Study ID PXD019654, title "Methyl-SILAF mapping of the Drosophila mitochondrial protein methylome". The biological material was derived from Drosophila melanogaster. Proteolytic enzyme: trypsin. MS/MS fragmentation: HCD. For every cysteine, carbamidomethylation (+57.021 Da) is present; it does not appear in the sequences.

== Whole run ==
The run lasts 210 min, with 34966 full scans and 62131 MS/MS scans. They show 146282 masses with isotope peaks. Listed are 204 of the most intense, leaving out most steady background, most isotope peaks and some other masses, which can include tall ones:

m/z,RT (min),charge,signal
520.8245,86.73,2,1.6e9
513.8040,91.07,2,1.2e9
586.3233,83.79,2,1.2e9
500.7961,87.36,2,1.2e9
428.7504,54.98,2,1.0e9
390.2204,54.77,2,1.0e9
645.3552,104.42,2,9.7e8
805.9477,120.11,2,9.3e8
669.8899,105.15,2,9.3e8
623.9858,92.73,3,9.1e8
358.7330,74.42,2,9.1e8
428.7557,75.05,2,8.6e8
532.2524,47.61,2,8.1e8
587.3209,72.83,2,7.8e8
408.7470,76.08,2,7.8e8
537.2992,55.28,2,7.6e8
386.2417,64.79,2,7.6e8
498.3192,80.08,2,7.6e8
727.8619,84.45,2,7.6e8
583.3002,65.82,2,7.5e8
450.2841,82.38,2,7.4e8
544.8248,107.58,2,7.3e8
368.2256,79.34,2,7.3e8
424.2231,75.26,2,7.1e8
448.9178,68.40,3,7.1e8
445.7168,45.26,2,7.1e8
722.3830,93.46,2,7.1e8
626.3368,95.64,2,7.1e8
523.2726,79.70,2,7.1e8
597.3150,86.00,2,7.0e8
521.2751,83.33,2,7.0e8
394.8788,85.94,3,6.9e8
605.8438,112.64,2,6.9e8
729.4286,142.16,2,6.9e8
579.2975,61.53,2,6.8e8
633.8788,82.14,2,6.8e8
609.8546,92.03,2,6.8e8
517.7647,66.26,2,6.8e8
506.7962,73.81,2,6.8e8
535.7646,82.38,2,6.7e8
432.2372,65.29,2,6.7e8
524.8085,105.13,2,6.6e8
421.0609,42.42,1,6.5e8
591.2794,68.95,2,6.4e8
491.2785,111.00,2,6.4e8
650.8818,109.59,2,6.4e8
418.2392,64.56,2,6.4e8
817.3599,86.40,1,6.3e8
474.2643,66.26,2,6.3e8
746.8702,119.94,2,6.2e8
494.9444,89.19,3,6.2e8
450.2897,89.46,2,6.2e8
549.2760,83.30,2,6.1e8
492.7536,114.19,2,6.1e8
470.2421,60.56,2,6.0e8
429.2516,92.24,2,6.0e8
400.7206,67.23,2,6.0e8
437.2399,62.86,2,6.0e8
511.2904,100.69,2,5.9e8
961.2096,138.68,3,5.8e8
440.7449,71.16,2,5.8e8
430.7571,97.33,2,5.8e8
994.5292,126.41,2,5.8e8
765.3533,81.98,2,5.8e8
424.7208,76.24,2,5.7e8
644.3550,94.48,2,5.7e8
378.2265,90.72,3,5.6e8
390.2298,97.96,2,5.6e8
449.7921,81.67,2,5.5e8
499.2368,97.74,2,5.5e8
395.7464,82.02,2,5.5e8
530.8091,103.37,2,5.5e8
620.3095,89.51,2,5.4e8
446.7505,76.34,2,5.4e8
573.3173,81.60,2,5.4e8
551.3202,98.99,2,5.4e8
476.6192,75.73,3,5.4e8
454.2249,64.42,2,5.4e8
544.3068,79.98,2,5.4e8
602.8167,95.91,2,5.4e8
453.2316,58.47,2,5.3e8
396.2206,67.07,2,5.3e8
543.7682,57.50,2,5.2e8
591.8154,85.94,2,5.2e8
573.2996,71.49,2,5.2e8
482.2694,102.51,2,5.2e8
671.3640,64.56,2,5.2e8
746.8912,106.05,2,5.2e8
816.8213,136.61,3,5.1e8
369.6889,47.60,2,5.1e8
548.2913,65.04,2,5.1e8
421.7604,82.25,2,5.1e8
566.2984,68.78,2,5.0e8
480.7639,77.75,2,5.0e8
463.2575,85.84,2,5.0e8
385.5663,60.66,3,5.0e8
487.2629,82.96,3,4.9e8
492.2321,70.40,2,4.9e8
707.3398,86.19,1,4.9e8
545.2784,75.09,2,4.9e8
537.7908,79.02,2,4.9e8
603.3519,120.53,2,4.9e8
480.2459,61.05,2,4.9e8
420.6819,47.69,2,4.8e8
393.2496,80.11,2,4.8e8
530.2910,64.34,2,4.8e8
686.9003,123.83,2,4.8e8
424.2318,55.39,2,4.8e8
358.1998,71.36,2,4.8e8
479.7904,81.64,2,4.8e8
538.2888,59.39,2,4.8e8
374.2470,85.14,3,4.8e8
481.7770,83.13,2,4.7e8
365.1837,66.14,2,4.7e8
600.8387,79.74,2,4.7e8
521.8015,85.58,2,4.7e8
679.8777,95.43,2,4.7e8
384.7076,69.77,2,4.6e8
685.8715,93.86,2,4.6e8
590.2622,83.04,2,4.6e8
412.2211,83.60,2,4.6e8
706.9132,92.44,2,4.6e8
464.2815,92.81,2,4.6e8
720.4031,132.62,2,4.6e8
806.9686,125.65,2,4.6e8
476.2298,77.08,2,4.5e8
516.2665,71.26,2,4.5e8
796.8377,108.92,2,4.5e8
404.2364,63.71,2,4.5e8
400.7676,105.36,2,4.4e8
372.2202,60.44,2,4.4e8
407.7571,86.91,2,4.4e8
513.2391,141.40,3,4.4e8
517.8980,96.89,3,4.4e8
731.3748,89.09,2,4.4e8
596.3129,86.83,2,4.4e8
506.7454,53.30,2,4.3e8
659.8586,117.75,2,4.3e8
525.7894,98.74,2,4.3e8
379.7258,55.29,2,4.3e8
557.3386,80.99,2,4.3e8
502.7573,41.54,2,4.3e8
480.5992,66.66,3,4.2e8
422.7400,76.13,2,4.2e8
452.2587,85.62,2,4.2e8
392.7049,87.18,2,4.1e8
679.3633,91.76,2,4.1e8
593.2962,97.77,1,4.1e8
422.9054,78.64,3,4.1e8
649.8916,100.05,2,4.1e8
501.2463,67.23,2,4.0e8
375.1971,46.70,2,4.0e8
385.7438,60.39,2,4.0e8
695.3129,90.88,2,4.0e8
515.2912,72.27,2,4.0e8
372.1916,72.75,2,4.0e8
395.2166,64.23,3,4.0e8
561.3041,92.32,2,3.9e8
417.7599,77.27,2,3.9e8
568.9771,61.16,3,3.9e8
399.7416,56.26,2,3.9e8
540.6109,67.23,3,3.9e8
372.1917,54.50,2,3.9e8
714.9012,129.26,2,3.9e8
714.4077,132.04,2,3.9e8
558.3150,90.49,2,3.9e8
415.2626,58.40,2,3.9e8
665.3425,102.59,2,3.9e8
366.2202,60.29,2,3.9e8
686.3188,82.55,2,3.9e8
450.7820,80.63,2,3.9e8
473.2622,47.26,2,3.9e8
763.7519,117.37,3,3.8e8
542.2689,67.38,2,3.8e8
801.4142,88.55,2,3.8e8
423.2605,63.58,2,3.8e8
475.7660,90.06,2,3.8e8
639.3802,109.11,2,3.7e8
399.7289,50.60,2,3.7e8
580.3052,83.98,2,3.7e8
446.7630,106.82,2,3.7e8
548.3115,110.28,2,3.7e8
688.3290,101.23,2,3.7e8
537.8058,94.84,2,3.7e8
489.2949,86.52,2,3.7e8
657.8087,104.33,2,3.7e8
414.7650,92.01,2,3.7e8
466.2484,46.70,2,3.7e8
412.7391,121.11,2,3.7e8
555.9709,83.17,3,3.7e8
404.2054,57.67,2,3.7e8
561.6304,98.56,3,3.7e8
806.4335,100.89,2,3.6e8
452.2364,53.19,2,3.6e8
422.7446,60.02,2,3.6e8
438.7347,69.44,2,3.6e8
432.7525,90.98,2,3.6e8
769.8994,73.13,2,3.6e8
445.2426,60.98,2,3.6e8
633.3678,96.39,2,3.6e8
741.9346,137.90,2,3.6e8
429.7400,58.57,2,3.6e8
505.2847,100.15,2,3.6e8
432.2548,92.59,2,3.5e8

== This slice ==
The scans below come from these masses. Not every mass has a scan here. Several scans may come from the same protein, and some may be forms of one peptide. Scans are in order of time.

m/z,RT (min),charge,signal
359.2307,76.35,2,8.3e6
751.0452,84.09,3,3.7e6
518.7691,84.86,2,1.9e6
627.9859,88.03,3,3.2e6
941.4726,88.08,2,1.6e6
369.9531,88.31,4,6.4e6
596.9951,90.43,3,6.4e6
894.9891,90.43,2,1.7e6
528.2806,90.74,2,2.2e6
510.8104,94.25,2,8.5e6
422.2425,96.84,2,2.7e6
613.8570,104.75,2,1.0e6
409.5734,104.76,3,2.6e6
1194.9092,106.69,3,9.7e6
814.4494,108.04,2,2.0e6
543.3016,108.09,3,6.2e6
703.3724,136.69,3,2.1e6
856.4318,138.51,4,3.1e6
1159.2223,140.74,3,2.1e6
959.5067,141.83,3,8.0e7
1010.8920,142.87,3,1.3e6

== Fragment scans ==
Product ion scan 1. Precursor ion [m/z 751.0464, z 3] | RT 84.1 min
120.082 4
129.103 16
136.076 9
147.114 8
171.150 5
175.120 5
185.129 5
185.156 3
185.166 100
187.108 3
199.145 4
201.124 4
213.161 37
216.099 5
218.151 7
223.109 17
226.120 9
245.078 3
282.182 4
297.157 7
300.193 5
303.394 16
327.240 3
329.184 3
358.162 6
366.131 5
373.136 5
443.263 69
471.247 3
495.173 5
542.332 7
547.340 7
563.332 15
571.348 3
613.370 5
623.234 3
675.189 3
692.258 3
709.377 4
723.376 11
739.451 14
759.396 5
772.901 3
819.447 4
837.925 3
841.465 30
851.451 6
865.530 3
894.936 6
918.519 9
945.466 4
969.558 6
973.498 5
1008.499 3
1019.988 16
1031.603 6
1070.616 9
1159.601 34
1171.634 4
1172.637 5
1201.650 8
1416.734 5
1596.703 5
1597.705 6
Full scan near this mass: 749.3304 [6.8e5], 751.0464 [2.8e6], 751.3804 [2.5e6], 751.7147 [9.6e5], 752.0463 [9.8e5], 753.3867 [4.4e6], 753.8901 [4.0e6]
Suggested sequence: LVSYDEQSQMTKPMAVPQAK
Confidence in the match: high, 99%
From: Mitochondrial calcium uptake 3, isoform D (MICU3, A0A0B4KHF1)
Ion assignments:
129.103	y(1)-H2O
136.076	imm. Y
147.114	y(1)
185.166	a(2)
187.108	internal-VS
201.124	y(2)-NH3
213.161	b(2)
216.099	internal-QS
218.151	y(2)
226.120	internal-PQ
245.078	internal-DE
282.182	b(3)-H2O
297.157	internal-PQA
300.193	b(3)
329.184	y(3)-NH3
366.131	internal-SYD
373.136	internal-DEQ
443.263	y(4)
495.173	internal-SYDE
542.332	y(5)
613.370	y(6)
772.901	y(14)^2+
841.465	y(8)
894.936	y(16)^2+
969.558	y(9)
1019.988	y(18)^2+
1070.616	y(10)
1201.650	y(11)
1416.734	y(13)

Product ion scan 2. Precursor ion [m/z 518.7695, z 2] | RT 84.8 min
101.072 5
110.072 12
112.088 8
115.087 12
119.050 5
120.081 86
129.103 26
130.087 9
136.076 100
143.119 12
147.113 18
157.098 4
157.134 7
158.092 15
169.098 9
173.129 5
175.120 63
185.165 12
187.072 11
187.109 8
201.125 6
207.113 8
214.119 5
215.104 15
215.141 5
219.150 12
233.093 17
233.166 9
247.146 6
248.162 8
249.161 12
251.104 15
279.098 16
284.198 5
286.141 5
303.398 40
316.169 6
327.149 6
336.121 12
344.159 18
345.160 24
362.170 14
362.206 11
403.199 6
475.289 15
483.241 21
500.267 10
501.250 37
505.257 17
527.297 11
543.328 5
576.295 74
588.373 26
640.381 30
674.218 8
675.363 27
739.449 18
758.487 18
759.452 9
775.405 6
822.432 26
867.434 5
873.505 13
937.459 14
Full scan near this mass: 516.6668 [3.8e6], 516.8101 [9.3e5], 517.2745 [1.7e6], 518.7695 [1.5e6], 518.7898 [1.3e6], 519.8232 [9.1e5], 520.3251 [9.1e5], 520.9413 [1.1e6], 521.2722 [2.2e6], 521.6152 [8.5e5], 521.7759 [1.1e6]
Suggested sequence: VDFVAAQMR
Confidence in the match: high, 99%
From: asparagine--tRNA ligase (AsnRS-m, Q7JZR5)
Ion assignments:
101.072	imm. Q
112.088	imm. R-NH3
120.081	imm. F
158.092	y(1)-NH3
175.120	y(1)
187.109	a(2)
215.104	b(2)
344.159	b(3)-H2O
362.170	b(3)
505.257	y(4)
576.295	y(5)
675.363	y(6)
822.432	y(7)
937.459	y(8)
Likely also present: YDGIILNTK (2+, m/z 518.79): y(1) 147.113, y(2) 248.162, b(2) 279.098, b(3) 336.121, y(3) 362.206, y(4) 475.289, y(5) 588.373, y(8) 873.505

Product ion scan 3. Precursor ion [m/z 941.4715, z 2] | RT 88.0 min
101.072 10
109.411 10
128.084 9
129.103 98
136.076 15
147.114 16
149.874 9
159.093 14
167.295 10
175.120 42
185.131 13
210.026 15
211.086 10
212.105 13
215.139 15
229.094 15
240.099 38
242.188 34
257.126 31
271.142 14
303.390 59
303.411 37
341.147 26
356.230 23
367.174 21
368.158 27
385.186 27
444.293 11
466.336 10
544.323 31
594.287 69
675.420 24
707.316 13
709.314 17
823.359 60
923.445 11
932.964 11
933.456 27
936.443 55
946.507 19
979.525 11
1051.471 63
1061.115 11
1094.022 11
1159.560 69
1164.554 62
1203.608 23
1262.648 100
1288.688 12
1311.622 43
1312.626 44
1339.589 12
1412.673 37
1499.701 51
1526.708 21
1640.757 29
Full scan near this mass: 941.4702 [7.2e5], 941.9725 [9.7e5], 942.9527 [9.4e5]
Suggested sequence: LKNNTFLDINDGSTSSR
Confidence in the match: high, 99%
From: asparagine--tRNA ligase (AsnRS-m, Q7JZR5)
Ion assignments:
175.120	y(1)
242.188	b(2)
356.230	b(3)
594.287	y(6)
709.314	y(7)
823.359	y(8)
932.964	prec-NH3^2+
936.443	y(9)
946.507	b(8)
1051.471	y(10)
1164.554	y(11)
1311.622	y(12)
1312.626	y(12) isotope
1412.673	y(13)
1526.708	y(14)
1640.757	y(15)

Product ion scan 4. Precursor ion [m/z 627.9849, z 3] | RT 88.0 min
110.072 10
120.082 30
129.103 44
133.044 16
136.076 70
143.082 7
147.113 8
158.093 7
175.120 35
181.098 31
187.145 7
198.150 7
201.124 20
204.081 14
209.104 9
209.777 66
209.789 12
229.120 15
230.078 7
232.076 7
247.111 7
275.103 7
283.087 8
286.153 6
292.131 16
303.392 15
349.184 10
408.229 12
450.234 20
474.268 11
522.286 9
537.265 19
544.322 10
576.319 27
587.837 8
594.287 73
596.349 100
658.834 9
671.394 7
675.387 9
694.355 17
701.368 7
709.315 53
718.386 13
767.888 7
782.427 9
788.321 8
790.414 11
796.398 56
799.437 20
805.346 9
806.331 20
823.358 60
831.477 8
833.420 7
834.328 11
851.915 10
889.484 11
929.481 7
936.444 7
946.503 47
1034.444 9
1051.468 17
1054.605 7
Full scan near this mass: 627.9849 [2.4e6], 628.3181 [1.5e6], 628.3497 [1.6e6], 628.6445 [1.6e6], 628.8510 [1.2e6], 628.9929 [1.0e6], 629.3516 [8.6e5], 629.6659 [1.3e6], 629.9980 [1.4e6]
Same neutral mass as scan 3, in a different charge state and at about the same time. Shared peaks include that scan's b(8), y(1), y(6), y(7), y(8), y(9) and y(10).
Suggested sequence: LKNNTFLDINDGSTSSR
Confidence in the match: high, 98%
From: asparagine--tRNA ligase (AsnRS-m, Q7JZR5)
Ion assignments:
120.082	imm. F
158.093	y(1)-NH3
175.120	y(1)
349.184	y(3)
450.234	y(4)
537.265	y(5)
594.287	y(6)
701.368	b(6)-NH3
709.315	y(7)
718.386	b(6)
805.346	y(8)-H2O
806.331	y(8)-NH3
823.358	y(8)
831.477	b(7)
929.481	b(8)-NH3
936.444	y(9)
946.503	b(8)
1034.444	y(10)-NH3
1051.468	y(10)

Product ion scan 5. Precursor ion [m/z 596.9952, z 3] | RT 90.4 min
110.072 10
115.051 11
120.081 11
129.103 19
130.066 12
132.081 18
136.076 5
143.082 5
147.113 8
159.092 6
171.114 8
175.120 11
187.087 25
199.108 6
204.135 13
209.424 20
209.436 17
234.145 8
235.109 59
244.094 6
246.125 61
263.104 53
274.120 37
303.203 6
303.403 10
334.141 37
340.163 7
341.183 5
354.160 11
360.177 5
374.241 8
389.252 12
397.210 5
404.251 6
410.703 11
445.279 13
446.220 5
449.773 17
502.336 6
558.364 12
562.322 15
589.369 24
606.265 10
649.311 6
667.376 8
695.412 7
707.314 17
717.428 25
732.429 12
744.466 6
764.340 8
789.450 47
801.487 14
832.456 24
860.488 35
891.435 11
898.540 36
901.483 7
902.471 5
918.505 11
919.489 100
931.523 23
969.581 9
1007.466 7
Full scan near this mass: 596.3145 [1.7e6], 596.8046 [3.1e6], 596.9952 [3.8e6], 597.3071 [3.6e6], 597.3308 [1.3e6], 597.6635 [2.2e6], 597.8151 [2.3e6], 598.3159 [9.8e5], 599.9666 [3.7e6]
Suggested sequence: TPENQHLAPGSVIAAVGK
Confidence in the match: high, 99%
From: asparagine--tRNA ligase (AsnRS-m, Q7JZR5)
Ion assignments:
110.072	imm. H
129.103	y(1)-H2O
147.113	y(1)
171.114	a(2)
199.108	b(2)
204.135	y(2)
303.203	y(3)
341.183	internal-PGSV
354.160	b(6)^2+
374.241	y(4)
410.703	b(7)^2+
445.279	y(5)
446.220	b(8)^2+
449.773	y(10)^2+
558.364	y(6)
606.265	internal-PENQH
707.314	b(6)
744.466	y(8)
801.487	y(9)
891.435	b(8)
898.540	y(10)
969.581	y(11)

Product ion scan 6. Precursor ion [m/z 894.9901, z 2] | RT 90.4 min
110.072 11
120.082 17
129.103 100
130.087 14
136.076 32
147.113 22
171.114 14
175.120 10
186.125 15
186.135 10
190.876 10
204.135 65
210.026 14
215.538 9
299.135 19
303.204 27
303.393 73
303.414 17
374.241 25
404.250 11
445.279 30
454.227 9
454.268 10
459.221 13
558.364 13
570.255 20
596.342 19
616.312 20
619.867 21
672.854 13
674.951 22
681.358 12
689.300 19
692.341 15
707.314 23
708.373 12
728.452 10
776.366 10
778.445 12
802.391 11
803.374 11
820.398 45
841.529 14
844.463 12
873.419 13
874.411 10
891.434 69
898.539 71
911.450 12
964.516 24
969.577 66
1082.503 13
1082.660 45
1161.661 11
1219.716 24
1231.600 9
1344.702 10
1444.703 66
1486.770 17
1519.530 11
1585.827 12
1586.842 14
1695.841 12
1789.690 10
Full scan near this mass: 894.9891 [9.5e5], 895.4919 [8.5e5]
Same neutral mass as scan 5, in a different charge state and at about the same time. The peaks in common include that scan's y(1), y(2), y(3), y(4), y(5), y(6), y(10) and y(11).
Suggested sequence: TPENQHLAPGSVIAAVGK
Confidence in the match: high, 99%
From: asparagine--tRNA ligase (AsnRS-m, Q7JZR5)
Ion assignments:
110.072	imm. H
129.103	y(1)-H2O
130.087	y(1)-NH3
147.113	y(1)
171.114	a(2)
186.125	y(2)-H2O
204.135	y(2)
303.204	y(3)
374.241	y(4)
445.279	y(5)
454.268	internal-PGSVI
558.364	y(6)
570.255	b(5)
616.312	b(12)^2+
672.854	b(13)^2+
689.300	b(6)-H2O
707.314	b(6)
708.373	b(14)^2+
802.391	b(7)-H2O
803.374	b(7)-NH3
820.398	b(7)
844.463	y(17)^2+
873.419	b(8)-H2O
874.411	b(8)-NH3
891.434	b(8)
898.539	y(10)
969.577	y(11)
1082.660	y(12)
1219.716	y(13)
1344.702	b(13)
1486.770	b(15)
1585.827	b(16)
1586.842	b(16) isotope

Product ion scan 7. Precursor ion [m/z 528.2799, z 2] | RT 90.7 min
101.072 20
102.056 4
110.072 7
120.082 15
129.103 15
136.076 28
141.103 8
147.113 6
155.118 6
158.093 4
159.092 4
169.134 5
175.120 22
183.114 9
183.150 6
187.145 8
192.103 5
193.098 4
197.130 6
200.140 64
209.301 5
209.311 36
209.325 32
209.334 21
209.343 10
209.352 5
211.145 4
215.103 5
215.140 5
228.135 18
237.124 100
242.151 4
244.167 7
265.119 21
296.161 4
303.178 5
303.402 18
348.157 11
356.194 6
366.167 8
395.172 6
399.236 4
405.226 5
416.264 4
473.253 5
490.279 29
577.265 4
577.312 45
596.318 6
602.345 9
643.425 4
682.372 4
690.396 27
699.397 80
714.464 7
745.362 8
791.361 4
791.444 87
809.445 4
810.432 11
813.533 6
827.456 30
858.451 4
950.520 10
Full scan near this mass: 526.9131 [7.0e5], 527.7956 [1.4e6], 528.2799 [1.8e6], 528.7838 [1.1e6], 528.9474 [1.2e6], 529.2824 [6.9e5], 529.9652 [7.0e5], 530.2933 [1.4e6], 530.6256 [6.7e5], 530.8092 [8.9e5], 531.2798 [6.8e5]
Suggested sequence: TYTLSPAFR
Confidence in the match: high, 99%
From: asparagine--tRNA ligase (AsnRS-m, Q7JZR5)
Ion assignments:
120.082	imm. F
136.076	imm. Y
158.093	y(1)-NH3
175.120	y(1)
187.145	internal-TL-CO
197.130	internal-TL-H2O
215.140	internal-TL
237.124	a(2)
265.119	b(2)
348.157	b(3)-H2O
366.167	b(3)
473.253	y(4)-NH3
490.279	y(4)
577.312	y(5)
690.396	y(6)
791.444	y(7)
Likely also present: NIQPWLQR (2+, m/z 527.80): b(2) 228.135, y(2) 303.178, b(3) 356.194, y(3) 416.264, y(4) 602.345, y(5) 699.397, y(6) 827.456

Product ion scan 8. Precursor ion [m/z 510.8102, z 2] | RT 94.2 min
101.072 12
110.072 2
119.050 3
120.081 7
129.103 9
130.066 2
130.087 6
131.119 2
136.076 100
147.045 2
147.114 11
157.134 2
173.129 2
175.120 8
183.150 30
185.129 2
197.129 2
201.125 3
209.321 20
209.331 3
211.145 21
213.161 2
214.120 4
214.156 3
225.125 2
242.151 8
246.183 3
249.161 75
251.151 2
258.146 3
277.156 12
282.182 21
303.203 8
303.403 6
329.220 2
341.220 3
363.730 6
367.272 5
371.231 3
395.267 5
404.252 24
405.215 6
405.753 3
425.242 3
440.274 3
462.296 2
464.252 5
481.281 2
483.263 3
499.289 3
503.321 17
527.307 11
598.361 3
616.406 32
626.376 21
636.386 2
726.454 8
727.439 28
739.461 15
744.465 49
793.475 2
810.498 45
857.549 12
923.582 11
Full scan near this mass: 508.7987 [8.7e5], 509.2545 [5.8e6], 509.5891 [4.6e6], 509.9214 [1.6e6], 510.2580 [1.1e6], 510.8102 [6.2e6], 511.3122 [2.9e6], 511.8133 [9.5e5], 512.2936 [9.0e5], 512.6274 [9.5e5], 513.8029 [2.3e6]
Suggested sequence: YLQLVTGVK
Confidence in the match: high, 99%
From: asparagine--tRNA ligase (AsnRS-m, Q7JZR5)
Ion assignments:
101.072	imm. Q
129.103	y(1)-H2O
130.087	y(1)-NH3
136.076	imm. Y
147.114	y(1)
173.129	internal-VT-CO
201.125	internal-VT
213.161	internal-LV
214.156	internal-LQ-CO
242.151	internal-LQ
246.183	y(2)
249.161	a(2)
258.146	internal-VTG
277.156	b(2)
303.203	y(3)
341.220	internal-QLV
363.730	y(7)-H2O^2+
371.231	internal-LVTG
404.252	y(4)
405.215	b(3)
503.321	y(5)
616.406	y(6)
726.454	y(7)-H2O
727.439	y(7)-NH3
744.465	y(7)
857.549	y(8)

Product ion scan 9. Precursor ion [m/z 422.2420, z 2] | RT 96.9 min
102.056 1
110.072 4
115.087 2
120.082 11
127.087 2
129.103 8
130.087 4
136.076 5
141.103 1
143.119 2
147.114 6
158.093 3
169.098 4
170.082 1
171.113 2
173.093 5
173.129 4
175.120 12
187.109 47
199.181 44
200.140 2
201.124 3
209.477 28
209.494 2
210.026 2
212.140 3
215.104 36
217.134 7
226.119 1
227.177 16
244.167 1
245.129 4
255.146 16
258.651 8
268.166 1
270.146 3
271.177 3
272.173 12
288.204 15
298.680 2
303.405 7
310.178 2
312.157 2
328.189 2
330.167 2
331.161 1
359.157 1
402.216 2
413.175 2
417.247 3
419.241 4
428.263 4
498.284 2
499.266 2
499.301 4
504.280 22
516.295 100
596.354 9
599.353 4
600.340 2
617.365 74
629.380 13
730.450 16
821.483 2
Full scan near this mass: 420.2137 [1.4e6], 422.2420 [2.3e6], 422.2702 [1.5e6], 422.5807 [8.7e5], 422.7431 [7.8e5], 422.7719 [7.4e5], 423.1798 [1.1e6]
Suggested sequence: DVIPFPR
Confidence in the match: high, 99%
From: asparagine--tRNA ligase (AsnRS-m, Q7JZR5)
Ion assignments:
120.082	imm. F
158.093	y(1)-NH3
175.120	y(1)
187.109	a(2)
215.104	b(2)
217.134	internal-PF-CO
245.129	internal-PF
255.146	y(2)-NH3
258.651	y(4)^2+
272.173	y(2)
310.178	b(3)-H2O
328.189	b(3)
402.216	y(3)-NH3
419.241	y(3)
498.284	y(4)-H2O
499.266	y(4)-NH3
516.295	y(4)
629.380	y(5)

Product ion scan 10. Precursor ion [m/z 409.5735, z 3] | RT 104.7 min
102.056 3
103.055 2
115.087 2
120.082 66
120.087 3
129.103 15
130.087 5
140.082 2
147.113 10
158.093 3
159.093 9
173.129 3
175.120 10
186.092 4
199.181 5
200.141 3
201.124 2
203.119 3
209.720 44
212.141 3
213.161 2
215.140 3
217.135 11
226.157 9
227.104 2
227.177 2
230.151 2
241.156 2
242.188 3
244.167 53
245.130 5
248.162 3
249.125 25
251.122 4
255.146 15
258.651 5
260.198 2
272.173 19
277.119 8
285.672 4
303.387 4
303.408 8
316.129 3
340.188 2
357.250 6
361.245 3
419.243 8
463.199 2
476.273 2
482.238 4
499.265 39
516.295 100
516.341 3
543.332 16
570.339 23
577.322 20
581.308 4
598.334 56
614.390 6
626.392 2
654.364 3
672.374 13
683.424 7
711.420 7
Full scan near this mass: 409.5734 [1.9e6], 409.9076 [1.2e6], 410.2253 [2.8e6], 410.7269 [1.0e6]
Against scan 9, the neutral mass is about 383.23 Da heavier. Recurring here: that scan's y(1), y(2), y(3), y(4) and y(4)^2+. Shifted by that mass: that scan's b(2) to 598.334 (b(5) here), b(3) to 711.420 (b(6) here).
Suggested sequence: NIRDVIPFPR
Confidence in the match: high, 99%
From: asparagine--tRNA ligase (AsnRS-m, Q7JZR5)
Ion assignments:
120.082	imm. F
158.093	y(1)-NH3
175.120	y(1)
200.141	a(2)
213.161	internal-VI
217.135	internal-PF-CO
245.130	internal-PF
255.146	y(2)-NH3
258.651	y(4)^2+
272.173	y(2)
419.243	y(3)
482.238	b(4)-NH3
499.265	b(4)
516.295	y(4)
570.339	a(5)
581.308	b(5)-NH3
598.334	b(5)
683.424	a(6)
711.420	b(6)

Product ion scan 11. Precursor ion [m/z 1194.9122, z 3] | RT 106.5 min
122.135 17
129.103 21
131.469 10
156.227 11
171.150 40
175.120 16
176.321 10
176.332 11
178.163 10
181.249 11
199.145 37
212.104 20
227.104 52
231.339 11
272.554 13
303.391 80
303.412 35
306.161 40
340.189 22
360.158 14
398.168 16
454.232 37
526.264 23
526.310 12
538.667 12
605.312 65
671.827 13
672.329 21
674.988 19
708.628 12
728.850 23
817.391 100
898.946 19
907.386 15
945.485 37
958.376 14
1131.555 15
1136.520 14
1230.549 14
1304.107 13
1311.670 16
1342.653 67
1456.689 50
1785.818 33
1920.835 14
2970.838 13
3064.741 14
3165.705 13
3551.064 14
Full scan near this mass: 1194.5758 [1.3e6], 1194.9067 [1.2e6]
Suggested sequence: no peptide assigned

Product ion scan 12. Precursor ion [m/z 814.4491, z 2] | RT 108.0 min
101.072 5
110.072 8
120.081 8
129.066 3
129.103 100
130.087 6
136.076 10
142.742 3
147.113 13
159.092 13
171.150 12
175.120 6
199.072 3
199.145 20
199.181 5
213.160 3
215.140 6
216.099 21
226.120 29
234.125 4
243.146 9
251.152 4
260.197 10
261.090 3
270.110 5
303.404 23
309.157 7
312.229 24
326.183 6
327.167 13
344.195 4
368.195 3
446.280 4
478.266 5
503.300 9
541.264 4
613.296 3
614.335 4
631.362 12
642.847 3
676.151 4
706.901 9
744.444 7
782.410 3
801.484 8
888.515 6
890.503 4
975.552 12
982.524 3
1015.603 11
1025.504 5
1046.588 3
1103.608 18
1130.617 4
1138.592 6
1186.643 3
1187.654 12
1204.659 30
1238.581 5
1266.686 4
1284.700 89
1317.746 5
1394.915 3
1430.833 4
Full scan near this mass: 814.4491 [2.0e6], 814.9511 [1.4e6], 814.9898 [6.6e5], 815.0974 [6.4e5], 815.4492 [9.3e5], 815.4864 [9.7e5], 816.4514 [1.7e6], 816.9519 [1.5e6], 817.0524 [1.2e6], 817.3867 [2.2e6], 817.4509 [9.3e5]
Suggested sequence: TNKPGDSLAIQGWIK
Confidence in the match: high, 99%
From: asparagine--tRNA ligase (AsnRS-m, Q7JZR5)
Ion assignments:
101.072	imm. Q
129.103	y(1)-H2O
130.087	y(1)-NH3
147.113	y(1)
159.092	imm. W
199.072	b(2)-NH3
216.099	b(2)
260.197	y(2)
270.110	internal-PGD
326.183	b(3)-H2O
327.167	b(3)-NH3
344.195	b(3)
446.280	y(3)
503.300	y(4)
541.264	internal-PGDSLA
613.296	b(6)
614.335	y(5)-NH3
631.362	y(5)
642.847	y(12)^2+
706.901	y(13)^2+
744.444	y(6)
1015.603	y(9)
1130.617	y(10)
1187.654	y(11)
1266.686	y(12)-H2O
1284.700	y(12)

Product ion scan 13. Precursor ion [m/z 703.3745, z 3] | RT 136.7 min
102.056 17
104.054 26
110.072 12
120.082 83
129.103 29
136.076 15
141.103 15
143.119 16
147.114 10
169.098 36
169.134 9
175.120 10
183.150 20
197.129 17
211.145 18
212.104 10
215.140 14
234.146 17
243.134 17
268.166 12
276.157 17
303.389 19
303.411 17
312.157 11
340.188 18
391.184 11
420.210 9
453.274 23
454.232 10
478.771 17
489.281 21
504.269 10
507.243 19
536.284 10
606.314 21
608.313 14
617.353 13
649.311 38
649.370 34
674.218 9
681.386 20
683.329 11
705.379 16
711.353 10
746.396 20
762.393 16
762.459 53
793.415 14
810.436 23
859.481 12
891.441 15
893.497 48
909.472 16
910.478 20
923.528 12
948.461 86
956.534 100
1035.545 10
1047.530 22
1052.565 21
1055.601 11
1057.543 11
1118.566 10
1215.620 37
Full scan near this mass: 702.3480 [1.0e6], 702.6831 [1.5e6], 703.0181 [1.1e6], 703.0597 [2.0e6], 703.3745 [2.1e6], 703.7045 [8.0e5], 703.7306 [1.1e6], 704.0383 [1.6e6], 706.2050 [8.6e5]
Suggested sequence: VHALDLLMPAVGELCGGSLR
Confidence in the match: high, 99%
From: asparagine--tRNA ligase (AsnRS-m, Q7JZR5)
Ion assignments:
102.056	imm. E
104.054	imm. M
110.072	imm. H
175.120	y(1)
268.166	internal-PAV
454.232	internal-PAVGE
489.281	y(5)
536.284	b(5)
608.313	y(12)^2+
649.311	y(6)
649.370	b(6)
762.393	y(7)
762.459	b(7)
891.441	y(8)
893.497	b(8)
948.461	y(9)
1047.530	y(10)
1118.566	y(11)
1215.620	y(12)
Likely also present: QLKPVDELEVPLELIDEK (3+, m/z 703.06): y(1) 147.114, y(2) 276.157, y(3) 391.184, y(4) 504.269, y(5) 617.353, y(6) 746.396, b(7) 810.436, y(7) 859.481, b(8) 923.528, y(8) 956.534, b(9) 1052.565, y(9) 1055.601

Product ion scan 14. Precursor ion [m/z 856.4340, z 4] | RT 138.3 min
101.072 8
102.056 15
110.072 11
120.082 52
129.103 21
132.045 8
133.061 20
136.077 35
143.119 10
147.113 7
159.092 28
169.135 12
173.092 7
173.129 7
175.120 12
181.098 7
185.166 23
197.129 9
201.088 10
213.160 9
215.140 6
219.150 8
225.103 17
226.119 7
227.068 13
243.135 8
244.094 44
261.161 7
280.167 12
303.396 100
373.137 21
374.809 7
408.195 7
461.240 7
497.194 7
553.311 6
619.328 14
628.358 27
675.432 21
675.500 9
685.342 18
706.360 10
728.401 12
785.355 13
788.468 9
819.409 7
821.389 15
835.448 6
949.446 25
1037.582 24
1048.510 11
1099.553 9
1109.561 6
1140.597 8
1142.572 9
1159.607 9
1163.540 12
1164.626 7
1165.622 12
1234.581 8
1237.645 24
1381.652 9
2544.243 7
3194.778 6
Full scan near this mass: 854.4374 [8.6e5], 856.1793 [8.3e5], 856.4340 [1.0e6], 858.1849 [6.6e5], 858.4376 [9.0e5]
Suggested sequence: DQELFLVAHCGAPVFVVDWPAQQKPFYMK selected as M+2
Confidence in the match: fairly high, 90%
From: asparagine--tRNA ligase (AsnRS-m, Q7JZR5)
Ion assignments:
101.072	imm. Q
102.056	imm. E
110.072	imm. H
120.082	imm. F
129.103	y(1)-H2O
136.077	imm. Y
147.113	y(1)
159.092	imm. W
226.119	internal-GAP
227.068	b(2)-NH3
244.094	b(2)
373.137	b(3)
408.195	internal-PFY
461.240	internal-FVVD
553.311	internal-PAQQK
619.328	y(10)^2+
685.342	y(5)
819.409	y(13)^2+
1140.597	y(9)
1237.645	y(10)

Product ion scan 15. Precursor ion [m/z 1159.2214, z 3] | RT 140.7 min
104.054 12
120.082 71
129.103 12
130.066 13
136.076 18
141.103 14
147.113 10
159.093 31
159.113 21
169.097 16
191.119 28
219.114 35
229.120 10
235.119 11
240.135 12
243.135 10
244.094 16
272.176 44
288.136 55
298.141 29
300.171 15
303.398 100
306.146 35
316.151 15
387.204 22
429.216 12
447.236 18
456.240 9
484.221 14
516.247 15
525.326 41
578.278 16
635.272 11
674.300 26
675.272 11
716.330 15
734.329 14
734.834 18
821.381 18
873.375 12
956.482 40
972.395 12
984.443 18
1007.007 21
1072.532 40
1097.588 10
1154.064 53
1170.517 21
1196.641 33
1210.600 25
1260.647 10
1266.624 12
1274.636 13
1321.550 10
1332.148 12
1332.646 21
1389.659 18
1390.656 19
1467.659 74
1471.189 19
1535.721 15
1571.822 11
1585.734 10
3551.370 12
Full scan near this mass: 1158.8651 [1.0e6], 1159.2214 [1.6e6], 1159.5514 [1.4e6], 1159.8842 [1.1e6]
Suggested sequence: FASVEYDDQLYMTPQDFLDSVVEQEPRPR selected as M+1
Confidence in the match: high, 99%
From: Mitochondrial calcium uptake 3, isoform D (MICU3, A0A0B4KHF1)
Ion assignments:
104.054	imm. M
120.082	imm. F
136.076	imm. Y
191.119	a(2)
219.114	b(2)
229.120	internal-VE
244.094	internal-DQ
272.176	y(2)
288.136	b(3)-H2O
298.141	internal-SVE-H2O
306.146	b(3)
316.151	internal-SVE
387.204	b(4)-H2O
447.236	y(7)-H2O^2+
456.240	y(7)^2+
516.247	b(5)-H2O
525.326	y(4)
716.330	internal-PQDFLD
956.482	y(16)^2+
1007.007	y(17)^2+
1072.532	y(18)^2+
1154.064	y(19)^2+
1196.641	y(10)
1210.600	y(20)^2+
1274.636	y(21)^2+
1332.148	y(22)^2+
1332.646	y(22)^2+ isotope
1389.659	y(23)^2+
1471.189	y(24)^2+
1535.721	y(25)^2+
1571.822	y(13)

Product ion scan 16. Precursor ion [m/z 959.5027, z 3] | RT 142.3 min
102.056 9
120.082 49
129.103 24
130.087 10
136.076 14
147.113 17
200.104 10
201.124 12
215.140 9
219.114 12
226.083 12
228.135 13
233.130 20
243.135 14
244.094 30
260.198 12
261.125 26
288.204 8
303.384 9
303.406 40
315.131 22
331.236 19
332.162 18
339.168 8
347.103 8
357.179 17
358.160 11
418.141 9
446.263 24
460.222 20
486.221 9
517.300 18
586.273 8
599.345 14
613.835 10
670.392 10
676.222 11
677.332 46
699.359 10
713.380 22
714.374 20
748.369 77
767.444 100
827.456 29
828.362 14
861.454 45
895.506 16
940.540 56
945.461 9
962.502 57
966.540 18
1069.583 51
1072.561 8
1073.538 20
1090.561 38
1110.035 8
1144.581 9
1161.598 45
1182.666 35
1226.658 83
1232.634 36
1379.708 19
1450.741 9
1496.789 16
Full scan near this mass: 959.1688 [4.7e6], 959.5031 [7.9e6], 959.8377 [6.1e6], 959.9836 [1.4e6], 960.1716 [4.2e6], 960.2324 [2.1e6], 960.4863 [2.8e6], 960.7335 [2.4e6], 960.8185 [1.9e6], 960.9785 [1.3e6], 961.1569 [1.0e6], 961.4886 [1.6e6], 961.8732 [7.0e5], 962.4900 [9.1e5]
Suggested sequence: unassigned

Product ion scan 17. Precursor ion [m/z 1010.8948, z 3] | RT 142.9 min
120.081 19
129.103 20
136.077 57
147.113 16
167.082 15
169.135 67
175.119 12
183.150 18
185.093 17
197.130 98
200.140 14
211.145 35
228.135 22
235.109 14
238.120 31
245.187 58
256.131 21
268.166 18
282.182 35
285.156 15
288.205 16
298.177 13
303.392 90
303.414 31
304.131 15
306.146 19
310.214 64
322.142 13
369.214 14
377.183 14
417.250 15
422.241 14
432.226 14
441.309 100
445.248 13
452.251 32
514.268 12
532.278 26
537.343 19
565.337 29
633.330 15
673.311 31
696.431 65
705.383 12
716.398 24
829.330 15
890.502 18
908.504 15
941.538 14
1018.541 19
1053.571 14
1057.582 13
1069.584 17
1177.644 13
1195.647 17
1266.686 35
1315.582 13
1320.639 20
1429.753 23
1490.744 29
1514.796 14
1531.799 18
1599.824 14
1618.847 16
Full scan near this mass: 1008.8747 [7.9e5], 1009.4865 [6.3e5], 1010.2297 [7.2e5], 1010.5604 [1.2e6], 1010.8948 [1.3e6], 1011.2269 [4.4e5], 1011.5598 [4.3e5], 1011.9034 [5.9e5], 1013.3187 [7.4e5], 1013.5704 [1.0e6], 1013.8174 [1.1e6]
Suggested sequence: YAAAPLAHISSLAYTSPLAYSALPSAPVLL selected as M+2
Confidence in the match: fairly high, 90%
From: GEO07833p1 (Dmel\CG18294, Q9VVZ7)
Ion assignments:
136.077	imm. Y
235.109	b(2)
238.120	internal-PSA-H2O
245.187	y(2)
256.131	internal-PSA
268.166	internal-APV
282.182	internal-APL
298.177	internal-SPL
304.131	internal-AYS-H2O
306.146	b(3)
310.214	internal-PVL
322.142	internal-AYS
369.214	internal-SPLA
377.183	b(4)
441.309	y(4)
445.248	internal-PLAY
452.251	internal-PSAPV
532.278	internal-PLAYS
565.337	internal-PSAPVL
696.431	y(7)
908.504	b(9)
1177.644	b(12)-H2O
1195.647	b(12)
1266.686	b(13)
1429.753	b(14)
1599.824	b(16)-H2O

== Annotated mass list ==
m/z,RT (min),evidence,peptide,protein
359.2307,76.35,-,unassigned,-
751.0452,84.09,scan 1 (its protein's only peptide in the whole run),LVSYDEQSQMTKPMAVPQAK,MICU3 (rests on one peptide)
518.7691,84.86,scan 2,VDFVAAQMR,AsnRS-m
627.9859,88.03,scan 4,LKNNTFLDINDGSTSSR,AsnRS-m
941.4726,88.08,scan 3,LKNNTFLDINDGSTSSR,AsnRS-m
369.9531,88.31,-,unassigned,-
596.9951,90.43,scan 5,TPENQHLAPGSVIAAVGK,AsnRS-m
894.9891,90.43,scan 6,TPENQHLAPGSVIAAVGK,AsnRS-m
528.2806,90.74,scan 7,TYTLSPAFR,AsnRS-m
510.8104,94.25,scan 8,YLQLVTGVK,AsnRS-m
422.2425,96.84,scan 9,DVIPFPR,AsnRS-m
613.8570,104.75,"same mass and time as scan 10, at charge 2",NIRDVIPFPR,AsnRS-m
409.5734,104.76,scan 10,NIRDVIPFPR,AsnRS-m
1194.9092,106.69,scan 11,unassigned,-
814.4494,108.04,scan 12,TNKPGDSLAIQGWIK,AsnRS-m
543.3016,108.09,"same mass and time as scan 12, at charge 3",TNKPGDSLAIQGWIK,AsnRS-m
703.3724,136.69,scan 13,VHALDLLMPAVGELCGGSLR,AsnRS-m
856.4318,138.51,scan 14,DQELFLVAHCGAPVFVVDWPAQQKPFYMK selected as M+2,AsnRS-m
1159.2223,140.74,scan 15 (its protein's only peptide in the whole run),FASVEYDDQLYMTPQDFLDSVVEQEPRPR selected as M+1,MICU3 (rests on one peptide)
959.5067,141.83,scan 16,unassigned,-
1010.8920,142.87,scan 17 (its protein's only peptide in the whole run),YAAAPLAHISSLAYTSPLAYSALPSAPVLL selected as M+2,GEO07833p1 (Q9VVZ7) (rests on one peptide)

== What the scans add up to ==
- Scans 1 and 15: 2 peptides of Mitochondrial calcium uptake 3, isoform D (MICU3, A0A0B4KHF1). These scans cover residues 107-135 and 240-259 of its 524 residues.
- Scans 2, 3, 4, 5, 6, 7, 8, 9, 10, 12, 13 and 14: 10 peptides of asparagine--tRNA ligase (AsnRS-m, Q7JZR5). These scans cover residues 20-34, 39-55, 63-80, 131-139, 226-234, 338-366, 375-394 and 435-453 of its 460 residues.